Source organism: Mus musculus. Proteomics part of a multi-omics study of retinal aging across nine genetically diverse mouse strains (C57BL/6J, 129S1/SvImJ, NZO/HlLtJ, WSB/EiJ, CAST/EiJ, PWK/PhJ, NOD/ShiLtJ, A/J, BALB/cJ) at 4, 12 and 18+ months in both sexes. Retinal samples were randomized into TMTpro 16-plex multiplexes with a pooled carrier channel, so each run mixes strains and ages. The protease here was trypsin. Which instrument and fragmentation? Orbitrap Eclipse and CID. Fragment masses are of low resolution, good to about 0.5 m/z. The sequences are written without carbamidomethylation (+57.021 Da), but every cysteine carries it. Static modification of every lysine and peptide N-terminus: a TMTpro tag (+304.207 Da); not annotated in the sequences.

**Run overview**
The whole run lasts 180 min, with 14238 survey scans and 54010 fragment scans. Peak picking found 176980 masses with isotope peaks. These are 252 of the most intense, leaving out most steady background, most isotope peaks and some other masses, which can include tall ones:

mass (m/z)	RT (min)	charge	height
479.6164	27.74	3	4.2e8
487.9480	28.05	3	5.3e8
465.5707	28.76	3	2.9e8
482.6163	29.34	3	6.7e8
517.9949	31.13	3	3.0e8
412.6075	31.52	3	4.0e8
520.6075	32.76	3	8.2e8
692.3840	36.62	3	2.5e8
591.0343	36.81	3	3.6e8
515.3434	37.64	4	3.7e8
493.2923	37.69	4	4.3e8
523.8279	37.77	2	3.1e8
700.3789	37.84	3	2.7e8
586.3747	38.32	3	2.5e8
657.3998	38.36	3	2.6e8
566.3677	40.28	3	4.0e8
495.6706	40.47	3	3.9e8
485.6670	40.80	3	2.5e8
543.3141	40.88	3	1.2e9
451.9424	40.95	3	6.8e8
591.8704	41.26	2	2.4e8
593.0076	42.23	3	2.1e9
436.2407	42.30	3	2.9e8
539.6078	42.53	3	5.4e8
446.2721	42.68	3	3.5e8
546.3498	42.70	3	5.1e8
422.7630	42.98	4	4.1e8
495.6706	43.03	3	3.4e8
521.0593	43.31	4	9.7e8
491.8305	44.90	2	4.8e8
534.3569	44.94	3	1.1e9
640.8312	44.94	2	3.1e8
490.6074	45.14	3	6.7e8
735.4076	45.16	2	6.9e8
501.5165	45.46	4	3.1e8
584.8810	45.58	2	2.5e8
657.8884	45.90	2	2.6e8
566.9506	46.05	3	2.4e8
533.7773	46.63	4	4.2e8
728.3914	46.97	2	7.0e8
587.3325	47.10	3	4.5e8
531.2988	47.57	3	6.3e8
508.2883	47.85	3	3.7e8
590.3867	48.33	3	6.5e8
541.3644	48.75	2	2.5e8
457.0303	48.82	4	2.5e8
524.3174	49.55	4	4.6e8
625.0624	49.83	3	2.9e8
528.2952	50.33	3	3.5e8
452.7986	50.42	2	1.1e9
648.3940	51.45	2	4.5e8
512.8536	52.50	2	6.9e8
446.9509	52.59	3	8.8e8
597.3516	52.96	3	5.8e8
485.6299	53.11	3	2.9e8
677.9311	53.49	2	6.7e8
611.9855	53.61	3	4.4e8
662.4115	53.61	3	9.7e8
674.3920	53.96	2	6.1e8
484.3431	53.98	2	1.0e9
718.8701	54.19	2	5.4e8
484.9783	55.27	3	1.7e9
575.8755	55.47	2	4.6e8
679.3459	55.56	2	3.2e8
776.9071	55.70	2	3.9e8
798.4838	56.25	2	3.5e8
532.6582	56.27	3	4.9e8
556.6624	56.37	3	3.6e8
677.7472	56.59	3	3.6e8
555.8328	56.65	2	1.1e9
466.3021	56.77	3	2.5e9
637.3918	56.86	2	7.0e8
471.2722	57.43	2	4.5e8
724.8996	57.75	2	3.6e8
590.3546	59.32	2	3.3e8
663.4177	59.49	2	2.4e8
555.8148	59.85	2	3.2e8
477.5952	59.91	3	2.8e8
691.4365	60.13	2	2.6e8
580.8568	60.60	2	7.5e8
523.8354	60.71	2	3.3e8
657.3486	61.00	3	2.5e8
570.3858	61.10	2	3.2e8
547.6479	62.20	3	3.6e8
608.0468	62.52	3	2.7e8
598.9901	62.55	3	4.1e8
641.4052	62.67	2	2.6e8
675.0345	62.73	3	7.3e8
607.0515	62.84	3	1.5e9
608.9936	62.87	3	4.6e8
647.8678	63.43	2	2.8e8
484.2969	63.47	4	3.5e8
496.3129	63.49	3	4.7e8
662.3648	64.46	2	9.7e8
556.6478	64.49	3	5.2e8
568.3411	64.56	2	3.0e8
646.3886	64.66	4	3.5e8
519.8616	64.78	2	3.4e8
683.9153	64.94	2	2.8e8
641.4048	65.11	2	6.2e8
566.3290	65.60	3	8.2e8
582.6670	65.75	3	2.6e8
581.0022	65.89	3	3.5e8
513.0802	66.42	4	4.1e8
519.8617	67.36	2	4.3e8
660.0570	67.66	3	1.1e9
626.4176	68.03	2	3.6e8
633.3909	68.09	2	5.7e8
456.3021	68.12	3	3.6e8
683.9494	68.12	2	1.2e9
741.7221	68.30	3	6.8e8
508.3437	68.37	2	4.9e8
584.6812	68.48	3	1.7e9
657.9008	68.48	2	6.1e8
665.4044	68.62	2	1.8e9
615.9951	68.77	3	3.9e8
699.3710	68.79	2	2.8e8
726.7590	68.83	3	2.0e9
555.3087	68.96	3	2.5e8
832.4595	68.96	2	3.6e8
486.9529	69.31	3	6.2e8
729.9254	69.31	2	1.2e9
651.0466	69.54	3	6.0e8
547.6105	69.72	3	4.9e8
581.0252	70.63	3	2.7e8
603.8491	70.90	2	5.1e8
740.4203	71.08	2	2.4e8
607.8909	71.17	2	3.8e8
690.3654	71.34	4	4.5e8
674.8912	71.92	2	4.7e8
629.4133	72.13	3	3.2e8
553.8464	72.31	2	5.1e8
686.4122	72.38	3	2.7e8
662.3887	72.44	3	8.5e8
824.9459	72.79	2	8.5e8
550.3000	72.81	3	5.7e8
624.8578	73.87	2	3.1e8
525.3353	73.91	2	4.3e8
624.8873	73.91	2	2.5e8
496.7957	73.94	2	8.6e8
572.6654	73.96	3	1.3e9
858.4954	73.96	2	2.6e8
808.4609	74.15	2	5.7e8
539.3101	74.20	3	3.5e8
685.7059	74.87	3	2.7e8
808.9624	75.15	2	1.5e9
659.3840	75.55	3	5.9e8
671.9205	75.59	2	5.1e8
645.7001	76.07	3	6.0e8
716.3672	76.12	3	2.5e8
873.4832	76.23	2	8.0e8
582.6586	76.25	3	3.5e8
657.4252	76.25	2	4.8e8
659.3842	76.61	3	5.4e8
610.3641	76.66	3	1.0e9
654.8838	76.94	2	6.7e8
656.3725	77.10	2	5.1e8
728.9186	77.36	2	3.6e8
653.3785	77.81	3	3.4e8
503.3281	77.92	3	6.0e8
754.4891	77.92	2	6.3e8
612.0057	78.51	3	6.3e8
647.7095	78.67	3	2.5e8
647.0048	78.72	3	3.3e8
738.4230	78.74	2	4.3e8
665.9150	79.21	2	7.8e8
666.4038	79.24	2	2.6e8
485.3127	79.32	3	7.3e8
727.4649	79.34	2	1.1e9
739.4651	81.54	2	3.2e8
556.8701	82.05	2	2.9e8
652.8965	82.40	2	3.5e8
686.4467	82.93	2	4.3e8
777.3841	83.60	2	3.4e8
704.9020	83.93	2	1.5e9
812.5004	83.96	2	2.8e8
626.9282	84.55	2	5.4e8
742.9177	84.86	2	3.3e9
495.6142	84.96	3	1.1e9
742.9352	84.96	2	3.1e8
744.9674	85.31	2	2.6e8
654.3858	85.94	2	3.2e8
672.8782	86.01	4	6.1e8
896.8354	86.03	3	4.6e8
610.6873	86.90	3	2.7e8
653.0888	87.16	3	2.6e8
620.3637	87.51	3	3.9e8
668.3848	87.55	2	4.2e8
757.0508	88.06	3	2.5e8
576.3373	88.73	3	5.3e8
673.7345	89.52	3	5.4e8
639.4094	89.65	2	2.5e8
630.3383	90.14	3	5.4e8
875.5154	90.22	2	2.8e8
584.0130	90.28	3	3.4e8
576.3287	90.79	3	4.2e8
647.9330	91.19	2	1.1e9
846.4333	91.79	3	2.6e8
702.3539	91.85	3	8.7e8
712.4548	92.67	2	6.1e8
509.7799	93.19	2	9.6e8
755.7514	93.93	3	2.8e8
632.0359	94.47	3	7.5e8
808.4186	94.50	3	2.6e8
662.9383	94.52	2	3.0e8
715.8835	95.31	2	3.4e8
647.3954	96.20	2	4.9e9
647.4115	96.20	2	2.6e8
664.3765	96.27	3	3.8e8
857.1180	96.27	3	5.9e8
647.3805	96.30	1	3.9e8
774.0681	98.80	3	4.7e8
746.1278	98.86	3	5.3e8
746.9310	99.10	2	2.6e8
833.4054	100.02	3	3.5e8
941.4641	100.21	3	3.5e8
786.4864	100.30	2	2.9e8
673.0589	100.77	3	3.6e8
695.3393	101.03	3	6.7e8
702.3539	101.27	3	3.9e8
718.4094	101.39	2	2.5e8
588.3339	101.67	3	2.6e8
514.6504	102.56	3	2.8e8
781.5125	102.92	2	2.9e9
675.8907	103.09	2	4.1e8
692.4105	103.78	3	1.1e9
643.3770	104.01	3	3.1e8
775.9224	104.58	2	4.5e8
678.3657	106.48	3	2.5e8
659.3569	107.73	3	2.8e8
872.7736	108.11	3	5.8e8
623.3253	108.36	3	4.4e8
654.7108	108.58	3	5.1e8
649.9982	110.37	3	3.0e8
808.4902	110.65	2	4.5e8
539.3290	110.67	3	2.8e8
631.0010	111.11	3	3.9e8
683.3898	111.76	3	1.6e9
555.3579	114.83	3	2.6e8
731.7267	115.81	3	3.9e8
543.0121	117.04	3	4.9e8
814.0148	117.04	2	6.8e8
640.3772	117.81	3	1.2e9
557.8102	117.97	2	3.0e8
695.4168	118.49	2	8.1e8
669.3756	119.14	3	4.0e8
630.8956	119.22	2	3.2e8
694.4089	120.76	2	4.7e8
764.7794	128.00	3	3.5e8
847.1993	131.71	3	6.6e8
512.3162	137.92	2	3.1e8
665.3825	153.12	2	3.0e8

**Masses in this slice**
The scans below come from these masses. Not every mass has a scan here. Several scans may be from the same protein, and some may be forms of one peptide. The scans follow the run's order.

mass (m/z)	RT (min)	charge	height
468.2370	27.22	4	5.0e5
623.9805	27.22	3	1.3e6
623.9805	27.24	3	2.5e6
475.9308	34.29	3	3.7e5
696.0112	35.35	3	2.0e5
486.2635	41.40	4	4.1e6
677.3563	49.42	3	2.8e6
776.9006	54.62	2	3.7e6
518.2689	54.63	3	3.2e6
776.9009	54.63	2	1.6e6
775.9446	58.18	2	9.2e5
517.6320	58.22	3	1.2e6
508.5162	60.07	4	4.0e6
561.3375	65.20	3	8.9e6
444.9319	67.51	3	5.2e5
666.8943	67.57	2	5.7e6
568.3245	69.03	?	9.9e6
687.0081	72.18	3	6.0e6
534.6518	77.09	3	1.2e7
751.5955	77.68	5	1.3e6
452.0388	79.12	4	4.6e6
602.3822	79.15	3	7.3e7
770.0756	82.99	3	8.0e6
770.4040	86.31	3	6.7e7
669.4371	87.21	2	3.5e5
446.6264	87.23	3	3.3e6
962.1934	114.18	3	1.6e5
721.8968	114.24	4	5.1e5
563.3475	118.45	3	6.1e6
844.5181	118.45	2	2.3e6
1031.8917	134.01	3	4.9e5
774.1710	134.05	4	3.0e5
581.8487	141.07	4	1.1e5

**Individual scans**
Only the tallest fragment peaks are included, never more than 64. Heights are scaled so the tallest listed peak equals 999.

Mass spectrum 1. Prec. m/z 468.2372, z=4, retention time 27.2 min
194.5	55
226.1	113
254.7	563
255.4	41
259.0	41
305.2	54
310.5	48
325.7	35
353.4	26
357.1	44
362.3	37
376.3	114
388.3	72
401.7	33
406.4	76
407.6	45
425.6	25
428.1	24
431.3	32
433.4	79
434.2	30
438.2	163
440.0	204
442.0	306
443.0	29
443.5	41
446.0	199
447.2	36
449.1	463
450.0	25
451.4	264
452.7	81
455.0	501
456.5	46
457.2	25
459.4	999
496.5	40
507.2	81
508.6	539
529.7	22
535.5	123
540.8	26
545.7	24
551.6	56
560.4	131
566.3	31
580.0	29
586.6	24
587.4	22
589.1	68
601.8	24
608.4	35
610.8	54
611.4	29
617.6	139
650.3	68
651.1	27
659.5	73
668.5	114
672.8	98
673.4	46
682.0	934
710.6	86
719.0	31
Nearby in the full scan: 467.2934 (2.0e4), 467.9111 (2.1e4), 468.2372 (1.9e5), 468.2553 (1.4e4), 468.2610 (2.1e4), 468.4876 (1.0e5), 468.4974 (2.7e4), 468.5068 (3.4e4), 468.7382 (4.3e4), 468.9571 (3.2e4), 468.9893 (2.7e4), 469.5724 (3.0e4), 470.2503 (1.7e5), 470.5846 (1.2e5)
Top candidate: TEDTQHCGEGK
Reliability: 0.99
From: Sodium-coupled neutral amino acid transporter 3 (Slc38a3, Q9DCP2)
Peaks accounted for:
mz,ion
682.0,b9++
508.6,y2
451.4,y1
617.6,b8++
560.4,y7++
535.5,b2
376.3,b4++
668.5,y9++
710.6,b10++
406.4,b1

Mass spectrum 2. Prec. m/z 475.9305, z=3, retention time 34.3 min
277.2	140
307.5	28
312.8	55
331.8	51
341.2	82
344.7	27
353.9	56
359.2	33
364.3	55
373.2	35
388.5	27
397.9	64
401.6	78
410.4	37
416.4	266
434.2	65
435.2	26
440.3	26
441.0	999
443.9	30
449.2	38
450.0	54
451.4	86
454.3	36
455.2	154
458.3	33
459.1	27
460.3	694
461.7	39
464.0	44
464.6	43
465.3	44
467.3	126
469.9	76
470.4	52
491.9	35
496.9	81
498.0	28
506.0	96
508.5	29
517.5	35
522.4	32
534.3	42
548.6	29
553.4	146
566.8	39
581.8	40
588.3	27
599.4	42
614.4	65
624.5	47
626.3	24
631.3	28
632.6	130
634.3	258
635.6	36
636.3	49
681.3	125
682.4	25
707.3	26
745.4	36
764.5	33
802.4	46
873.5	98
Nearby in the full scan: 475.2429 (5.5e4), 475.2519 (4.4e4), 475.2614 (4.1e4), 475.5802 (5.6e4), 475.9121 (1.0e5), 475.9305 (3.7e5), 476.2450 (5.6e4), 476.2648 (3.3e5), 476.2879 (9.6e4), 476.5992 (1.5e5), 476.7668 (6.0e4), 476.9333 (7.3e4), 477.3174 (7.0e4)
Top candidate: EPTLGAHGPSR
Reliability: 0.99
From: Ribonucleoprotein PTB-binding 1 (Raver1, Q9CW46)
Peaks accounted for:
mz,ion
416.4,y4
553.4,y5
277.2,y5++
632.6,b3
681.3,y7
873.5,b6
506.0,b7++
341.2,y7++ or y3-H2O
496.9,y10++ or b7-H2O++
434.2,b1
745.4,b4
435.2,b1 isotope
682.4,y7 isotope

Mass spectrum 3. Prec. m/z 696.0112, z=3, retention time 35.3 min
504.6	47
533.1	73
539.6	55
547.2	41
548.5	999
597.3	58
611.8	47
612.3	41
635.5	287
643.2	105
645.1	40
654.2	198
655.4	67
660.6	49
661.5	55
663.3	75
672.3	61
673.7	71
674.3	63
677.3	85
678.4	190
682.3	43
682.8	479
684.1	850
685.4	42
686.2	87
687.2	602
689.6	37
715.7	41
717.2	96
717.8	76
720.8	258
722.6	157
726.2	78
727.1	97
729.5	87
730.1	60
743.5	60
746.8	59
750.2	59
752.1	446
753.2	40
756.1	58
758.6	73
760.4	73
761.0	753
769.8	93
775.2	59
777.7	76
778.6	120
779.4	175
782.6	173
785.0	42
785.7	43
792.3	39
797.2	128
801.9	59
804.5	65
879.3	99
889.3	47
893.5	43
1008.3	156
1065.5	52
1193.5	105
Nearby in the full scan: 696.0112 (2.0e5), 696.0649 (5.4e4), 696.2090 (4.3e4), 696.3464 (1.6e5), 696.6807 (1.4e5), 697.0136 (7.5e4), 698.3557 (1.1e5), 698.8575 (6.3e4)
Top candidate: GDDASEEGQNGSSPK
Reliability: 0.99
From: Alpha-adducin (Add1, Q9QYC0)
Peaks accounted for:
mz,ion
548.5,y2
761.0,b13-H2O++
682.8,b11++
635.5,y3
654.2,b10++
779.4,y5
722.6,y4
1008.3,b7
1193.5,b9
879.3,b6
717.2,b12-H2O++
769.8,b13++
663.3,b4
750.2,b5
1065.5,b8
893.5,y6

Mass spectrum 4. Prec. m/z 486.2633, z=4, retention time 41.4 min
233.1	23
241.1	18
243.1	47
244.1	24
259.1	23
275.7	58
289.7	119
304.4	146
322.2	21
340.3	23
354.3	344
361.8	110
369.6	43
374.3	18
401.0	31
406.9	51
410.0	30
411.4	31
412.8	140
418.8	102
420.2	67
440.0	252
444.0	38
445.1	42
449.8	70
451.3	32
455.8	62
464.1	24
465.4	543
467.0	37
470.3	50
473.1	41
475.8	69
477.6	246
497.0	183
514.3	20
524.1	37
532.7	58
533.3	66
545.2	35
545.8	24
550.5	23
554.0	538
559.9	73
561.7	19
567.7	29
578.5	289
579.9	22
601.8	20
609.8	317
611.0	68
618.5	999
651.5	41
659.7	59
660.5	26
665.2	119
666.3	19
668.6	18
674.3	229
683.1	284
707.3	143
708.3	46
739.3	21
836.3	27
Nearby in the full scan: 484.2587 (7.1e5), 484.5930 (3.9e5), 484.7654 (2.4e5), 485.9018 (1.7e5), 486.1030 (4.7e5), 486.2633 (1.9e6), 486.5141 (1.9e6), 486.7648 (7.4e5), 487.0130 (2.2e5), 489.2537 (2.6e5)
Top candidate: CLEENNGVDKR
Reliability: 0.75
Alternatives: CIEENNGVDKR (prob. 0.20)
I/L variants: identical fragment masses.
From: Excitatory amino acid transporter 1 (Slc1a3, P56564) (or a close relative)
Fragments explained for the leading candidate:
mz,ion
618.5,y8++
465.4,b1
554.0,y7++
354.3,b3++
578.5,b2
683.1,y9++
440.0,y5++
497.0,y6++
304.4,y2++
707.3,b3
412.8,y8+++
361.8,y3++
418.8,b4++
708.3,b3 isotope
550.5,a2

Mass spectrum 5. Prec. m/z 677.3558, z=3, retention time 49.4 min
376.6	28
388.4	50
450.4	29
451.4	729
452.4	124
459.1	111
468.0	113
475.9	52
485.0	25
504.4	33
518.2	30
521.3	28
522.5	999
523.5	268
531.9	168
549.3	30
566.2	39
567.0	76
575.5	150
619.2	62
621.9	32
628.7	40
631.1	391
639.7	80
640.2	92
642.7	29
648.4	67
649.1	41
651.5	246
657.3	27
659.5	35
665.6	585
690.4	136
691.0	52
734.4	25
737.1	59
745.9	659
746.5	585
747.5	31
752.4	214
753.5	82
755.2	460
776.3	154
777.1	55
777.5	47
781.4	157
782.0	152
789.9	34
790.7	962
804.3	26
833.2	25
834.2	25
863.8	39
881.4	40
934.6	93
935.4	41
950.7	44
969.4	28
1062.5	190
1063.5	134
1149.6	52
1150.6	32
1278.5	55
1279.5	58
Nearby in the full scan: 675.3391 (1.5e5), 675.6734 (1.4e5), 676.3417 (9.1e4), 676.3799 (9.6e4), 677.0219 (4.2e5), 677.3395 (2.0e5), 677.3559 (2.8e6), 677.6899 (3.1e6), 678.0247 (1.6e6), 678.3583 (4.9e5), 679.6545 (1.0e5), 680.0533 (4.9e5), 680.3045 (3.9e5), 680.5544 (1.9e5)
Top candidate: DDLQGTQSETEAK
Reliability: 0.99
From: Sarcolemmal membrane-associated protein (Slmap, Q3URD3)
Peaks accounted for:
mz,ion
522.5,y2
790.7,b12++
451.4,y1
745.9,b11-H2O++
755.2,b11++
631.1,b9-H2O++
523.5,y2 isotope
651.5,y3
752.4,y4
1062.5,b7
531.9,b7++
781.4,b12-H2O++
776.3,b4
575.5,b8++
690.4,b10++
1063.5,b7 isotope
452.4,y1 isotope
468.0,b6++
459.1,b6-H2O++
934.6,b6
640.2,b9++
753.5,y4 isotope
648.4,b3
1149.6,b8
935.4,b6 isotope
881.4,y5
504.4,y2-H2O
1150.6,b8 isotope
485.0,y6++
734.4,y4-H2O

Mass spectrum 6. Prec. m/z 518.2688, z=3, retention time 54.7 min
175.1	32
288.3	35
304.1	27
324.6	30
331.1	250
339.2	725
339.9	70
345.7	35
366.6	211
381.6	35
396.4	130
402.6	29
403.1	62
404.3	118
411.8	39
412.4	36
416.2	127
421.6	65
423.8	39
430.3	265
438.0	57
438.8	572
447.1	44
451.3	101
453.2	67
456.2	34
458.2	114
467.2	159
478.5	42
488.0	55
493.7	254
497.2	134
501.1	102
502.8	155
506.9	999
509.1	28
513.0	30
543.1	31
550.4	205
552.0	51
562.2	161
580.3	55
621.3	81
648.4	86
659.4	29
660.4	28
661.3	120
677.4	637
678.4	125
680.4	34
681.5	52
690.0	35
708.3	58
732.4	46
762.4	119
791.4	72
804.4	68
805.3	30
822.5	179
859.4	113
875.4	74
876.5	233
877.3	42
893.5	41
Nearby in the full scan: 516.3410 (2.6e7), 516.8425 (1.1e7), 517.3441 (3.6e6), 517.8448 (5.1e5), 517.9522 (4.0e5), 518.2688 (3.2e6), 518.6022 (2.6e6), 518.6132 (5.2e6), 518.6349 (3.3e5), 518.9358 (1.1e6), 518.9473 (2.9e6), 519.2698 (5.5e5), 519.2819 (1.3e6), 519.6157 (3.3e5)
Top candidate: VDENNPEYLR
Reliability: 0.99
From: Alpha-adducin (Add1, Q9QYC0)
Peaks accounted for:
mz,ion
339.2,y5++
677.4,y5
438.8,b5++
876.5,b5
562.2,y4-H2O
396.4,y6++
678.4,y5 isotope
762.4,b4
404.3,b1
451.3,y3
648.4,b3
791.4,y6
453.2,y7++
580.3,y4
877.3,b5 isotope
288.3,y2
690.0,b9++
175.1,y1
659.4,y5-H2O

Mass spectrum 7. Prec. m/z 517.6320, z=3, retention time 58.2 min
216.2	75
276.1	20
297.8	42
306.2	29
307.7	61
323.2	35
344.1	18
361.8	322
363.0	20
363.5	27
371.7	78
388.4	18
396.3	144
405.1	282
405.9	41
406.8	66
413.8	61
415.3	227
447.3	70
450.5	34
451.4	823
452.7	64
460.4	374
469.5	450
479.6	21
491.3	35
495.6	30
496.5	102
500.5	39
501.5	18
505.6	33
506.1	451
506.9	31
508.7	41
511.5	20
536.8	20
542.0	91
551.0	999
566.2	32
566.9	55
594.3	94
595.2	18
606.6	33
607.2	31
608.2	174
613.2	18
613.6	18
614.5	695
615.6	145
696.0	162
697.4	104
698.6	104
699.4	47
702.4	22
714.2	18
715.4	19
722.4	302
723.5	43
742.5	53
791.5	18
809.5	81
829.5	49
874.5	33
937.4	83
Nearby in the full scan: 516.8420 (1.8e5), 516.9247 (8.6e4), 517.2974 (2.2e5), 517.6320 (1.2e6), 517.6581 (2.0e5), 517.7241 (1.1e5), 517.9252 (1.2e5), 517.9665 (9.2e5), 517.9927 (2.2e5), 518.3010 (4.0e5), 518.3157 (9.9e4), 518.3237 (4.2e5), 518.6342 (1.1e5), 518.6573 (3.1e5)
Top candidate: AAFQSQYK
Reliability: 0.99
From: ATP-dependent RNA helicase DDX42 (Ddx42, Q810A7)
Peaks accounted for:
mz,ion
551.0,b7++
451.4,y1
614.5,y2
469.5,b6++
460.4,b6-H2O++
361.8,b4++
722.4,b4
405.1,b5++
415.3,y4++
615.6,y2 isotope
396.3,b5-H2O++
594.3,b3
542.0,b7-H2O++
937.4,b6
809.5,b5
447.3,b2
742.5,y3
829.5,y4
723.5,b4 isotope
479.6,y5++
595.2,b3 isotope

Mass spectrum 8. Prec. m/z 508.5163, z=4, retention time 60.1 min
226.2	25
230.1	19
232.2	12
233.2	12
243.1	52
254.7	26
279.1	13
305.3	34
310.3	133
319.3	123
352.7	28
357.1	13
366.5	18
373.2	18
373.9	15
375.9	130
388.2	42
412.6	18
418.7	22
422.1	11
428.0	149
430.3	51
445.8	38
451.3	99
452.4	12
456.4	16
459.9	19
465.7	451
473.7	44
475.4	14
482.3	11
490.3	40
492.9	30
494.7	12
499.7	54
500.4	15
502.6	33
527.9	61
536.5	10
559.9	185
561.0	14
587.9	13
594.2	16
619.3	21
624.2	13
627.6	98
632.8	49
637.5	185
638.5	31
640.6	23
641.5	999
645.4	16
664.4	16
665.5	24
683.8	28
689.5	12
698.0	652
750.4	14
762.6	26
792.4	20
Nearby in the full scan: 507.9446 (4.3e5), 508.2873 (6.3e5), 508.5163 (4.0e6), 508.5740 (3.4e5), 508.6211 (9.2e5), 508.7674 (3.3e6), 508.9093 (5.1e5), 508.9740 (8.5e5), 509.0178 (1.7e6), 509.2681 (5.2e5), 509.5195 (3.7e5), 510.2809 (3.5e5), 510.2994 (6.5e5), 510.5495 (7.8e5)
Top candidate: HFDADGNGYIEGK
Reliability: 0.99
From: Calretinin (Calb2, Q08331)
Peaks accounted for:
mz,ion
641.5,b9++
698.0,b10++
637.5,y3
559.9,b8++
375.9,y4++
319.3,y3++
451.3,y1
388.2,b4++
490.3,y2-H2O
445.8,b5++
638.5,y3 isotope
352.7,b3++
762.6,b11++
254.7,y2++
226.2,y1++
619.3,y3-H2O
452.4,y1 isotope

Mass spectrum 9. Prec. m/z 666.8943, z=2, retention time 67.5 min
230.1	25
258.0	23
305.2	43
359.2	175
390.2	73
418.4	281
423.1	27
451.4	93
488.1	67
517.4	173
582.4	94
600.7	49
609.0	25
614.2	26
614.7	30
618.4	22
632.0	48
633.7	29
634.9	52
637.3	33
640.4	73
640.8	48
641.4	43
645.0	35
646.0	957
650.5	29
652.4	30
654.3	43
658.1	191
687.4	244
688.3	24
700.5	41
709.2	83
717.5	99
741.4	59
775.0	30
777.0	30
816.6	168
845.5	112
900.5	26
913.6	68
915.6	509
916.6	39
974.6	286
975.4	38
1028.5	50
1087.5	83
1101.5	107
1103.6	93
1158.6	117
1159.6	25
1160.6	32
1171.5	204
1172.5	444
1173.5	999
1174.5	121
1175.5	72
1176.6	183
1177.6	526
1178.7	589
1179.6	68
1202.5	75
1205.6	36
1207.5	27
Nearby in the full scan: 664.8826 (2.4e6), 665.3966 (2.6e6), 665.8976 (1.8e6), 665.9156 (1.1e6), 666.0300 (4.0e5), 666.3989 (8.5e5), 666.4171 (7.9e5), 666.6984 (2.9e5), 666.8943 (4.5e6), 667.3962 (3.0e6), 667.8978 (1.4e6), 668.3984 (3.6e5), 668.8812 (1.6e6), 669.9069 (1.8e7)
Top candidate: LVEAQELAR
Reliability: 0.99
From: Sarcolemmal membrane-associated protein (Slmap, Q3URD3)
Peaks accounted for:
mz,ion
915.6,y8
974.6,b6
418.4,b1
687.4,y6
658.1,precursor-H2O++
359.2,y3
517.4,b2
816.6,y7
1158.6,b8
845.5,b5
717.5,b4
1087.5,b7
390.2,a1
916.6,y8 isotope
975.4,b6 isotope
1159.6,b8 isotope
688.3,y6 isotope
618.4,a3

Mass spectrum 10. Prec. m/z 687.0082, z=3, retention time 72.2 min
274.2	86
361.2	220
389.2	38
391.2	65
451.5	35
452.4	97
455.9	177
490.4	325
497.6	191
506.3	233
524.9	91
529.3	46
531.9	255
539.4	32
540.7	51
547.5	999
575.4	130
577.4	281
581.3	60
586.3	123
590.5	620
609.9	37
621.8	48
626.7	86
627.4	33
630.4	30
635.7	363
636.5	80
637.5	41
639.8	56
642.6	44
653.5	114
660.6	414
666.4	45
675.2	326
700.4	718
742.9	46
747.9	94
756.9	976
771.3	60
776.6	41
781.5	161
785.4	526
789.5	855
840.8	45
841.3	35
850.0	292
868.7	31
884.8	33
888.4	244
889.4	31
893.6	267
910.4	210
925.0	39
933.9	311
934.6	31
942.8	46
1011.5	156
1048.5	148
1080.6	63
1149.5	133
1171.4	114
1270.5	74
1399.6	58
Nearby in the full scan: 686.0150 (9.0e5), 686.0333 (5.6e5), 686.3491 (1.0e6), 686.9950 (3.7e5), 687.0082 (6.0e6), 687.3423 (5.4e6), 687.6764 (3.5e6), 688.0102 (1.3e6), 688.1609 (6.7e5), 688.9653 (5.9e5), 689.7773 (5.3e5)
Top candidate: FSNQETCVEIGESVR
Reliability: 0.99
From: Ribose-phosphate pyrophosphokinase 1 (Prps1, Q9D7G0)
Peaks accounted for:
mz,ion
547.5,y5
756.9,b10++
789.5,y7
700.4,b9++
785.4,b11++
660.6,y6
635.7,b8++
490.4,y4
933.9,b14-H2O++
850.0,b12++
577.4,b7-H2O++
893.6,b13++
888.4,y8
506.3,b6++
361.2,y3
910.4,b5
455.9,b5++
781.5,b4
1011.5,b6
1048.5,y9
1149.5,y10
575.4,y10++
586.3,b7++
1171.4,b7
653.5,b3
452.4,b1
747.9,b10-H2O++
524.9,y9++
626.7,b8-H2O++
274.2,y2
1270.5,b8
1399.6,b9
639.8,y11++
529.3,y5-H2O
776.6,b11-H2O++
539.4,b2
889.4,y8 isotope

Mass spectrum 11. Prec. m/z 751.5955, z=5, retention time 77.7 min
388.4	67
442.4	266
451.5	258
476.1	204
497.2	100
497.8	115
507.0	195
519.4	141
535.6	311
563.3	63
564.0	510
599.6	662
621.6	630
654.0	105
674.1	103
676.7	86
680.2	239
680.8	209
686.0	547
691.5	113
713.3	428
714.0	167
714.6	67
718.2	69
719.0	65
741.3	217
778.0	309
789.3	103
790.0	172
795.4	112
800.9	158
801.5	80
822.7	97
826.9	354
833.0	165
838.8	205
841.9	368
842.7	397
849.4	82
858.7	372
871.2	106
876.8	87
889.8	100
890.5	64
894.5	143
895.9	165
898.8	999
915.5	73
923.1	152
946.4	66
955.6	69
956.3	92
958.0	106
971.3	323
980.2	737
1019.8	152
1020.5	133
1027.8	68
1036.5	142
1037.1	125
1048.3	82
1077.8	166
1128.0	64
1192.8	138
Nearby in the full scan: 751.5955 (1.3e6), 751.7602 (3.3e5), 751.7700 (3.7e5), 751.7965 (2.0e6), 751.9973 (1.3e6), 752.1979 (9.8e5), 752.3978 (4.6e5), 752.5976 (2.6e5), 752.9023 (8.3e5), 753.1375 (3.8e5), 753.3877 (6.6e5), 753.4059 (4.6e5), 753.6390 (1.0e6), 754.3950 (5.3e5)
Top candidate: MEAEEVKEQINEDTEEDGGEKK
Reliability: 0.99
From: High mobility group nucleosome-binding domain-containing protein 5 (Hmgn5, Q9JL35)
Peaks accounted for:
mz,ion
898.8,b10++
980.2,y12++
621.6,y6++
686.0,y7++
564.0,y5++
713.3,b7++
858.7,y10++
841.9,b9++
535.6,y4++
778.0,b8++
442.4,y2++
451.5,y1
507.0,y3++
1077.8,b13++
800.9,y9++
923.1,y11++
894.5,b5
1036.5,y13++
1192.8,b15++
1020.5,b12++
691.5,y13+++
654.0,y12+++
955.6,b11++
1128.0,b14++

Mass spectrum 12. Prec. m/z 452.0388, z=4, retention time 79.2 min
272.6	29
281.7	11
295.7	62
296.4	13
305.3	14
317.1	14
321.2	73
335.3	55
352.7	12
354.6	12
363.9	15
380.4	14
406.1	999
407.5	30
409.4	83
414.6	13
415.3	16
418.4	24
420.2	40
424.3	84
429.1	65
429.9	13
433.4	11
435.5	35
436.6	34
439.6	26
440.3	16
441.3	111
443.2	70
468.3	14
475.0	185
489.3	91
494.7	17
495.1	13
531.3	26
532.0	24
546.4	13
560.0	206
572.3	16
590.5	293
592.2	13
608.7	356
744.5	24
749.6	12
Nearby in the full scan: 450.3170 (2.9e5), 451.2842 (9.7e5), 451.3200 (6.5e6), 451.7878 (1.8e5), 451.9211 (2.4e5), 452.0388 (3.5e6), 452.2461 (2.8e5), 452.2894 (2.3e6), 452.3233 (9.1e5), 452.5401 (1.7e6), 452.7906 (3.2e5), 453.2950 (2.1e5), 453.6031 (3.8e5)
Top candidate: LATPGLMIRPK
Reliability: 0.99
From: Sodium/potassium-transporting ATPase subunit beta-2 (Atp1b2, P14231)
Peaks accounted for:
mz,ion
406.1,y8+++
608.7,y8++
590.5,b3
560.0,y7++
475.0,y5++
489.3,b2
409.4,y4++
418.4,b1
744.5,b5

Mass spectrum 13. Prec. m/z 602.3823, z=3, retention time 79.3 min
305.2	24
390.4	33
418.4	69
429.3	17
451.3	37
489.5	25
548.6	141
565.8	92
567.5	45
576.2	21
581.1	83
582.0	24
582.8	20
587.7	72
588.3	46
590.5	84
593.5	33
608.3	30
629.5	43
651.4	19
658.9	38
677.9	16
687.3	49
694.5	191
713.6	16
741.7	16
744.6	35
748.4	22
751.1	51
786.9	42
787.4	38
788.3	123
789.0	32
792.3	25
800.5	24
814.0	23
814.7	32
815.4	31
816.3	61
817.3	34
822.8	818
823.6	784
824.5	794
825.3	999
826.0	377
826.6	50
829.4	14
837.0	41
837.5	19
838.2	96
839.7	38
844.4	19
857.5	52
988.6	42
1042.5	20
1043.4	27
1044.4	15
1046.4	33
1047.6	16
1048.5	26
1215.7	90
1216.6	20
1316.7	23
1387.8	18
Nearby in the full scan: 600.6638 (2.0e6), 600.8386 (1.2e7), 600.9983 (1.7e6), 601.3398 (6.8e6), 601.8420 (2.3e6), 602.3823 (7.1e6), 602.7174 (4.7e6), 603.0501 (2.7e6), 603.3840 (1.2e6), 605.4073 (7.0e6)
The same neutral mass as scan 12, at another charge and at about the same time. Recurring here: scan 12's b1, b2, b3, b5 and y8++.
Top candidate: LATPGLMIRPK
Reliability: 0.90
From: Sodium/potassium-transporting ATPase subunit beta-2 (Atp1b2, P14231)
Peaks accounted for:
mz,ion
694.5,y10++
548.6,y2
1215.7,y8
590.5,b3
418.4,b1
857.5,b6
629.5,b9++
988.6,b7
658.9,y9++
451.3,y1
744.6,b5
390.4,a1
608.3,y8++
489.5,b2
800.5,y4-NH3
1316.7,y9
1216.6,y8 isotope
1387.8,y10

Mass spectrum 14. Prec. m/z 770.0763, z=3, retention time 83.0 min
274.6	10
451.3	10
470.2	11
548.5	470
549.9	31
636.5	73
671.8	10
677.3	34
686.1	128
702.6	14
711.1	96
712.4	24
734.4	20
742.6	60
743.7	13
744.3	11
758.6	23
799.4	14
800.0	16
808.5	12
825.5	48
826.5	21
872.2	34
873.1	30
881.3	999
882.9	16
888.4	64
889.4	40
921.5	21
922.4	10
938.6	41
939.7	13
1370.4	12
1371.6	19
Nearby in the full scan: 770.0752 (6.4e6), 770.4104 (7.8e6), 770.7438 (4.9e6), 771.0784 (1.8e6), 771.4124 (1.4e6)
Top candidate: YYEQPDNGVLNYPK
Reliability: 0.90
From: Sodium/potassium-transporting ATPase subunit beta-2 (Atp1b2, P14231)
Peaks accounted for:
mz,ion
881.3,b12++
548.5,y2
686.1,b9++
711.1,y10++
636.5,b8++
888.4,b4
742.6,b10++
825.5,y4
938.6,y5
889.4,b4 isotope
826.5,y4 isotope
939.7,y5 isotope

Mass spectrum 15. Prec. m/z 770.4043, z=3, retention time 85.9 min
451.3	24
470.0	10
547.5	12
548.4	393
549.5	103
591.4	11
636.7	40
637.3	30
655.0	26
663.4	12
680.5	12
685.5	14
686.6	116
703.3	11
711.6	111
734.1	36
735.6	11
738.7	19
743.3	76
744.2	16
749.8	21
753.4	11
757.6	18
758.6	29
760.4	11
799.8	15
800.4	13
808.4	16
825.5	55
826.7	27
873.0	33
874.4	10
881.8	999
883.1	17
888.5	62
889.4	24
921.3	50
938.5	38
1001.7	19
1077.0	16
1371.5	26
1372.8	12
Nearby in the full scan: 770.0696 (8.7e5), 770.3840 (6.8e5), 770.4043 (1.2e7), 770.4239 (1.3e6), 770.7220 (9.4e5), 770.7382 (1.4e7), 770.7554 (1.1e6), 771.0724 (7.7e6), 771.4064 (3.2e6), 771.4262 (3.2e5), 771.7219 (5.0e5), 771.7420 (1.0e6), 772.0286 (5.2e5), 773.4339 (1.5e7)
Relative to scan 14, this peptide measures about 0.98 Da heavier. Shared peaks include that scan's b4, b8++, b9++, b12++, y2, y4, y5 and y10++.
Top candidate: YYEQPDN(deam)GVLNYPK
Reliability: 0.98
From: Sodium/potassium-transporting ATPase subunit beta-2 (Atp1b2, P14231)
Peaks accounted for:
mz,ion
881.8,b12++
548.4,y2
686.6,b9++
711.6,y10++
549.5,y2 isotope
888.5,b4
825.5,y4
636.7,b8++
938.5,y5
1371.5,b9
451.3,y1
889.4,b4 isotope
760.4,b3

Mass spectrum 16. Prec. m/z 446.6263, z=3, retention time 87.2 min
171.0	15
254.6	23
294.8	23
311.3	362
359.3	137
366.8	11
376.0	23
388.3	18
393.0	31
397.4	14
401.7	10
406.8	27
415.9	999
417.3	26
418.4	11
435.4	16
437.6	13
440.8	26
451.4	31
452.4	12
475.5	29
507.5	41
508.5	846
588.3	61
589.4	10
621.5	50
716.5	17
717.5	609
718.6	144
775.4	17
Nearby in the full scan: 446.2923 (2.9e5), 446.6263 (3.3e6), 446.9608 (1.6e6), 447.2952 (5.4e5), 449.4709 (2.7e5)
Top candidate: LGLELGK
Reliability: 0.85
Alternatives: LGIEIGK (prob. 0.10)
I/L variants: identical fragment masses.
From: Ribose-phosphate pyrophosphokinase 1 (Prps1, Q9D7G0) (or a close relative)
Fragments explained for the leading candidate:
mz,ion
415.9,b5++
508.5,y2
717.5,b4
311.3,y3++
718.6,b4 isotope
359.3,b4++
588.3,b3
621.5,y3
451.4,y1
475.5,b2
406.8,b5-H2O++
440.8,precursor-H2O+++
376.0,y4++
452.4,y1 isotope
589.4,b3 isotope

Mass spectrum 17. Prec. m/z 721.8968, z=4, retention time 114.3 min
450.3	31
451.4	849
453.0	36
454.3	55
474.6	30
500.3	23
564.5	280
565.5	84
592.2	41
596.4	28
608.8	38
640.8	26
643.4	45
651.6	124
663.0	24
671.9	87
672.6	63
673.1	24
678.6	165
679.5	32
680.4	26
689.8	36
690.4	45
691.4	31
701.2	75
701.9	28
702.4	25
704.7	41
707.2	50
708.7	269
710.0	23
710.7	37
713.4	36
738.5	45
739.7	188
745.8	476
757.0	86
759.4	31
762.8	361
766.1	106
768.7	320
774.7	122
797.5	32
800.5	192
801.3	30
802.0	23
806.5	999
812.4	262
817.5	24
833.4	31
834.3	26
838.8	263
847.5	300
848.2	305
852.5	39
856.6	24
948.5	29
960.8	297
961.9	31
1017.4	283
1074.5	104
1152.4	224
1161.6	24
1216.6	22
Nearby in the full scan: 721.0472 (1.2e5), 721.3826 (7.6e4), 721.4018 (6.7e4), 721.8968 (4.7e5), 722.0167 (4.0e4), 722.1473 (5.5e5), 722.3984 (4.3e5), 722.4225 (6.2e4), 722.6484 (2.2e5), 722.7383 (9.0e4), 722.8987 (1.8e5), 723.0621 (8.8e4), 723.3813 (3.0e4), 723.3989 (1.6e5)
Top candidate: EMDIVVHTLSTYPELNSSIK
Reliability: 0.99
From: Vacuolar protein sorting-associated protein 26B (Vps26b, Q8C0E2)
Peaks accounted for:
mz,ion
451.4,y1
847.5,b12++
960.8,b14++
1017.4,b15++
564.5,y2
838.8,b12-H2O++
1152.4,b18-H2O++ or y18-NH3++
651.6,y3
766.1,b11++
1074.5,b16++
671.9,b9++
757.0,b11-H2O++
738.5,y4
852.5,y5

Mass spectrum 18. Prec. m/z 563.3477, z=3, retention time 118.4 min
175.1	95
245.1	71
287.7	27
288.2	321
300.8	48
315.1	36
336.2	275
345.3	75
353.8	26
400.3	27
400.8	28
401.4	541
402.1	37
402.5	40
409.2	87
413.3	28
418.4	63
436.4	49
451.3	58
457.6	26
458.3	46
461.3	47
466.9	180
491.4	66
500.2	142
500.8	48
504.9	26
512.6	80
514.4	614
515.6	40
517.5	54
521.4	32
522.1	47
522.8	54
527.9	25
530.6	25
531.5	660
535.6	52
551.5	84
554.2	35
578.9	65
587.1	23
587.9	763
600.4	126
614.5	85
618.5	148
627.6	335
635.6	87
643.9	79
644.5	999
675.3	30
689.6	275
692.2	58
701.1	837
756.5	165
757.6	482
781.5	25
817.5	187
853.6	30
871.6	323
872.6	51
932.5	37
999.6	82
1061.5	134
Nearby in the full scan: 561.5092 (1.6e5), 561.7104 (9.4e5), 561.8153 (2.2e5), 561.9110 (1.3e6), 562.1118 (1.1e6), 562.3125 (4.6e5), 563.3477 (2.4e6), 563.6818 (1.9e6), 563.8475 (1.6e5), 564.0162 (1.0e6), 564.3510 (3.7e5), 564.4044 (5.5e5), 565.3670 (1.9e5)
Top candidate: LLSAQDEILLLR
Reliability: 0.99
From: Sarcolemmal membrane-associated protein (Slmap, Q3URD3)
Peaks accounted for:
mz,ion
644.5,b9++
701.1,b10++
587.9,b8++
531.5,b2 or b7++
514.4,y4
401.4,y3
757.6,b11++
627.6,y5
871.6,y7
288.2,y2
689.6,b4
817.5,b5
466.9,b6++
756.5,y6
618.5,b3
500.2,y8++
1061.5,b7
600.4,b3-H2O
175.1,y1
409.2,b5++
635.6,b9-H2O++ or y11++
999.6,y8
418.4,b1
872.6,y7 isotope
436.4,y7++
515.6,y4 isotope
932.5,b6

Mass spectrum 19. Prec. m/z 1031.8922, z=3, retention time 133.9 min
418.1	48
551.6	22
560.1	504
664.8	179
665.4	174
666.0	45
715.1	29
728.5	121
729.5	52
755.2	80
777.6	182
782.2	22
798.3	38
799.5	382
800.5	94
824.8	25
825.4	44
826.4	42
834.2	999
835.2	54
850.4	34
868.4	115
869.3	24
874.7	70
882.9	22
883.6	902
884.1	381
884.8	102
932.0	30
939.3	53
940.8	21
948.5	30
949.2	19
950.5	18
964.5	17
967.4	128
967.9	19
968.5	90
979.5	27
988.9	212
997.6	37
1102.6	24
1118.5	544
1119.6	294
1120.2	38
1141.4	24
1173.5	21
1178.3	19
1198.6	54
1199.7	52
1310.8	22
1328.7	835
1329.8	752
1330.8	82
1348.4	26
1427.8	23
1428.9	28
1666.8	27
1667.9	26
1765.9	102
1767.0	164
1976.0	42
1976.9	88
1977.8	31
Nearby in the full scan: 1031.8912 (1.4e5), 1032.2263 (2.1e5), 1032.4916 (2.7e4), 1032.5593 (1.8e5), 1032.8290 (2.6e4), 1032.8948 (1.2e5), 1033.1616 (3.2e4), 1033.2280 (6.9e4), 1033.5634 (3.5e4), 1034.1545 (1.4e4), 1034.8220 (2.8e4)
Top candidate: LFYAPTSGGPEELVPIPGNTNYAILR
Reliability: 0.90
From: Collagen alpha-1(XII) chain (Col12a1, Q60847)
Peaks accounted for:
mz,ion
834.2,b13++
883.6,b14++
1328.7,y12
1329.8,y12 isotope
1118.5,y10
560.1,y10++
799.5,b4
1119.6,y10 isotope
988.9,b16++
777.6,b12++
664.8,y12++
728.5,b3
1765.9,b14
800.5,b4 isotope
1198.6,b9
729.5,b3 isotope
1976.0,b16
997.6,b6
850.4,y7
948.5,y17++
932.0,b15++
1666.8,b13
1667.9,b13 isotope
1427.8,y13
1310.8,y12-H2O
964.5,y8

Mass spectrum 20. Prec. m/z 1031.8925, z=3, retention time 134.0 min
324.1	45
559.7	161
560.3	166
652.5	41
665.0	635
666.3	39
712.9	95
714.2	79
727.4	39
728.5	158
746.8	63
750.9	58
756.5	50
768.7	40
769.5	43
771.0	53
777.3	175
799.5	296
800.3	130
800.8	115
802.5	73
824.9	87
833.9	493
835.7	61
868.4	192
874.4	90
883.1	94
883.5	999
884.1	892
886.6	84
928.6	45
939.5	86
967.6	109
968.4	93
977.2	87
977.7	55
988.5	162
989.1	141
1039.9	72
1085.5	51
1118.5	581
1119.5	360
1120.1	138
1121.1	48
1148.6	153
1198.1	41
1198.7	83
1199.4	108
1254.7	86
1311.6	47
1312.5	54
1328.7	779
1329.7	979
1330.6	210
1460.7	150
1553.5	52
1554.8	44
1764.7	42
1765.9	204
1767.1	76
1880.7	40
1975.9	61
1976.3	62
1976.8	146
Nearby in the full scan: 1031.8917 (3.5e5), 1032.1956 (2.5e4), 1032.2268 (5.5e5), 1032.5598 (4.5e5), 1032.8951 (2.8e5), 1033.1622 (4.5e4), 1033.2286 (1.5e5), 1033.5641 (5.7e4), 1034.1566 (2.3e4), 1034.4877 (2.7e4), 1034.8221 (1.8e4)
Same precursor as scan 19 and at about the same time. The peaks in common include that scan's b14, b14++, b16, b16++, y10, y10++, y12 and y12++.
Top candidate: LFYAPTSGGPEELVPIPGNTNYAILR
Reliability: 0.90
From: Collagen alpha-1(XII) chain (Col12a1, Q60847)
Peaks accounted for:
mz,ion
883.5,b14++
1329.7,y25-H2O++
1328.7,y12
665.0,y12++
1118.5,y10
833.9,b13++
1119.5,y10 isotope
799.5,b4
1765.9,b14
988.5,b16++
559.7,y10++
728.5,b3
1148.6,y22++
1460.7,b25++
712.9,b11++
874.4,b14-H2O++
824.9,b13-H2O++
977.2,y18++
939.5,y17-H2O++
1198.7,b9
1767.1,b14 isotope
835.7,y15++
1975.9,b16
771.0,y14++

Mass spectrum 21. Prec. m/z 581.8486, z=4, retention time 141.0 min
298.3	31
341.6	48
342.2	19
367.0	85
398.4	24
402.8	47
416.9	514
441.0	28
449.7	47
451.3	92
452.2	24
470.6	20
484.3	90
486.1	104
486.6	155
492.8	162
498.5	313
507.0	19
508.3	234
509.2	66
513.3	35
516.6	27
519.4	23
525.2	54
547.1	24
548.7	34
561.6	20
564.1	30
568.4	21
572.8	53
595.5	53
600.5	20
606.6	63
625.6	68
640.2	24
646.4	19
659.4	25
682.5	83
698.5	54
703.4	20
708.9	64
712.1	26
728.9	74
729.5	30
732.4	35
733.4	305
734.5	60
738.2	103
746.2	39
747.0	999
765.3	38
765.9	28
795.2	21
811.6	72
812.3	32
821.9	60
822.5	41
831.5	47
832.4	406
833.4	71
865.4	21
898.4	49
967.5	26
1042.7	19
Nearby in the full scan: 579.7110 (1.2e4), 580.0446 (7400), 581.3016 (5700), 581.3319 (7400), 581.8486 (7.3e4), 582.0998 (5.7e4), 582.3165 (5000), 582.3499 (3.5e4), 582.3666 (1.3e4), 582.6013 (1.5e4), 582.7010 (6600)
Top candidate: IEEGVPQFLVLISSGK
Reliability: 0.99
From: Collagen alpha-3(VI) chain (Col6a3, E9PWQ3)
Peaks accounted for:
mz,ion
747.0,y11++
416.9,b5++
832.4,b5
733.4,b4
508.3,y2
738.2,y11-H2O++
451.3,y1
682.5,y4
833.4,b5 isotope
509.2,y2 isotope
708.9,b10++
734.5,b4 isotope
698.5,y10++
595.5,y3
452.2,y1 isotope
519.4,a2

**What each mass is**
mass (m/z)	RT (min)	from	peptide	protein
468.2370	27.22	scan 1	TEDTQHCGEGK	Slc38a3
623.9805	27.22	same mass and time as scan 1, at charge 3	TEDTQHCGEGK	Slc38a3
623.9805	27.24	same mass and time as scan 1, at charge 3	TEDTQHCGEGK	Slc38a3
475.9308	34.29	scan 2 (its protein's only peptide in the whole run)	EPTLGAHGPSR	Raver1 (rests on one peptide)
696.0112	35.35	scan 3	GDDASEEGQNGSSPK	Add1
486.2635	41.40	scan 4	CLEENNGVDKR (I or L uncertain)	Slc1a3 (or a close relative)
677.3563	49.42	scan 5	DDLQGTQSETEAK	Slmap
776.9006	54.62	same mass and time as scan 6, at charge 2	VDENNPEYLR	Add1
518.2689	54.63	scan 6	VDENNPEYLR	Add1
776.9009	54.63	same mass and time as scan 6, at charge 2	VDENNPEYLR	Add1
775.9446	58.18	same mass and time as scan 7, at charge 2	AAFQSQYK	Ddx42
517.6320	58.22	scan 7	AAFQSQYK	Ddx42
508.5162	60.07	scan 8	HFDADGNGYIEGK	Calb2
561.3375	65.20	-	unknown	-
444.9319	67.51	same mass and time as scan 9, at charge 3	LVEAQELAR	Slmap
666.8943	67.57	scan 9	LVEAQELAR	Slmap
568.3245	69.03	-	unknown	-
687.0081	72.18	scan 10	FSNQETCVEIGESVR	Prps1
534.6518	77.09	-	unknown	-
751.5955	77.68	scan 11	MEAEEVKEQINEDTEEDGGEKK	Hmgn5
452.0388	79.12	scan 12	LATPGLMIRPK	Atp1b2
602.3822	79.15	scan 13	LATPGLMIRPK	Atp1b2
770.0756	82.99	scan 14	YYEQPDNGVLNYPK	Atp1b2
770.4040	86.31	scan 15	YYEQPDN(deam)GVLNYPK	Atp1b2
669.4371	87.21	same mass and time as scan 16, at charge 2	LGLELGK	Prps1 (or a close relative)
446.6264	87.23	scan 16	LGLELGK	Prps1 (or a close relative)
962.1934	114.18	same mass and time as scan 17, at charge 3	EMDIVVHTLSTYPELNSSIK	Vps26b
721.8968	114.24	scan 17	EMDIVVHTLSTYPELNSSIK	Vps26b
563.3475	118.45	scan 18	LLSAQDEILLLR	Slmap
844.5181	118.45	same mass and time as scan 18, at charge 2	LLSAQDEILLLR	Slmap
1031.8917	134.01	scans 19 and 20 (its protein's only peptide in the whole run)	LFYAPTSGGPEELVPIPGNTNYAILR	Col12a1 (rests on one peptide)
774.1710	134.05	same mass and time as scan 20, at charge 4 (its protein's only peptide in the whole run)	LFYAPTSGGPEELVPIPGNTNYAILR	Col12a1 (rests on one peptide)
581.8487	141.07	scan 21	IEEGVPQFLVLISSGK	Col6a3

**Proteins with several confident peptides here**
- Scans 3 and 6: 2 peptides of Alpha-adducin (Add1, Q9QYC0). These scans cover residues 28-37 and 453-467 of its 735 residues.
- Scans 5, 9 and 18: 3 peptides of Sarcolemmal membrane-associated protein (Slmap, Q3URD3). These scans cover residues 501-513, 523-531 and 594-605 of its 845 residues.
- Scans 10 and 16: 2 peptides of Ribose-phosphate pyrophosphokinase 1 (Prps1, Q9D7G0). These scans cover residues 23-29 and 35-49 of its 318 residues. 1 of the peptides could also come from a close relative.
- Scans 12, 13, 14 and 15: 2 peptides of Sodium/potassium-transporting ATPase subunit beta-2 (Atp1b2, P14231). These scans cover residues 77-87 and 134-147 of its 290 residues.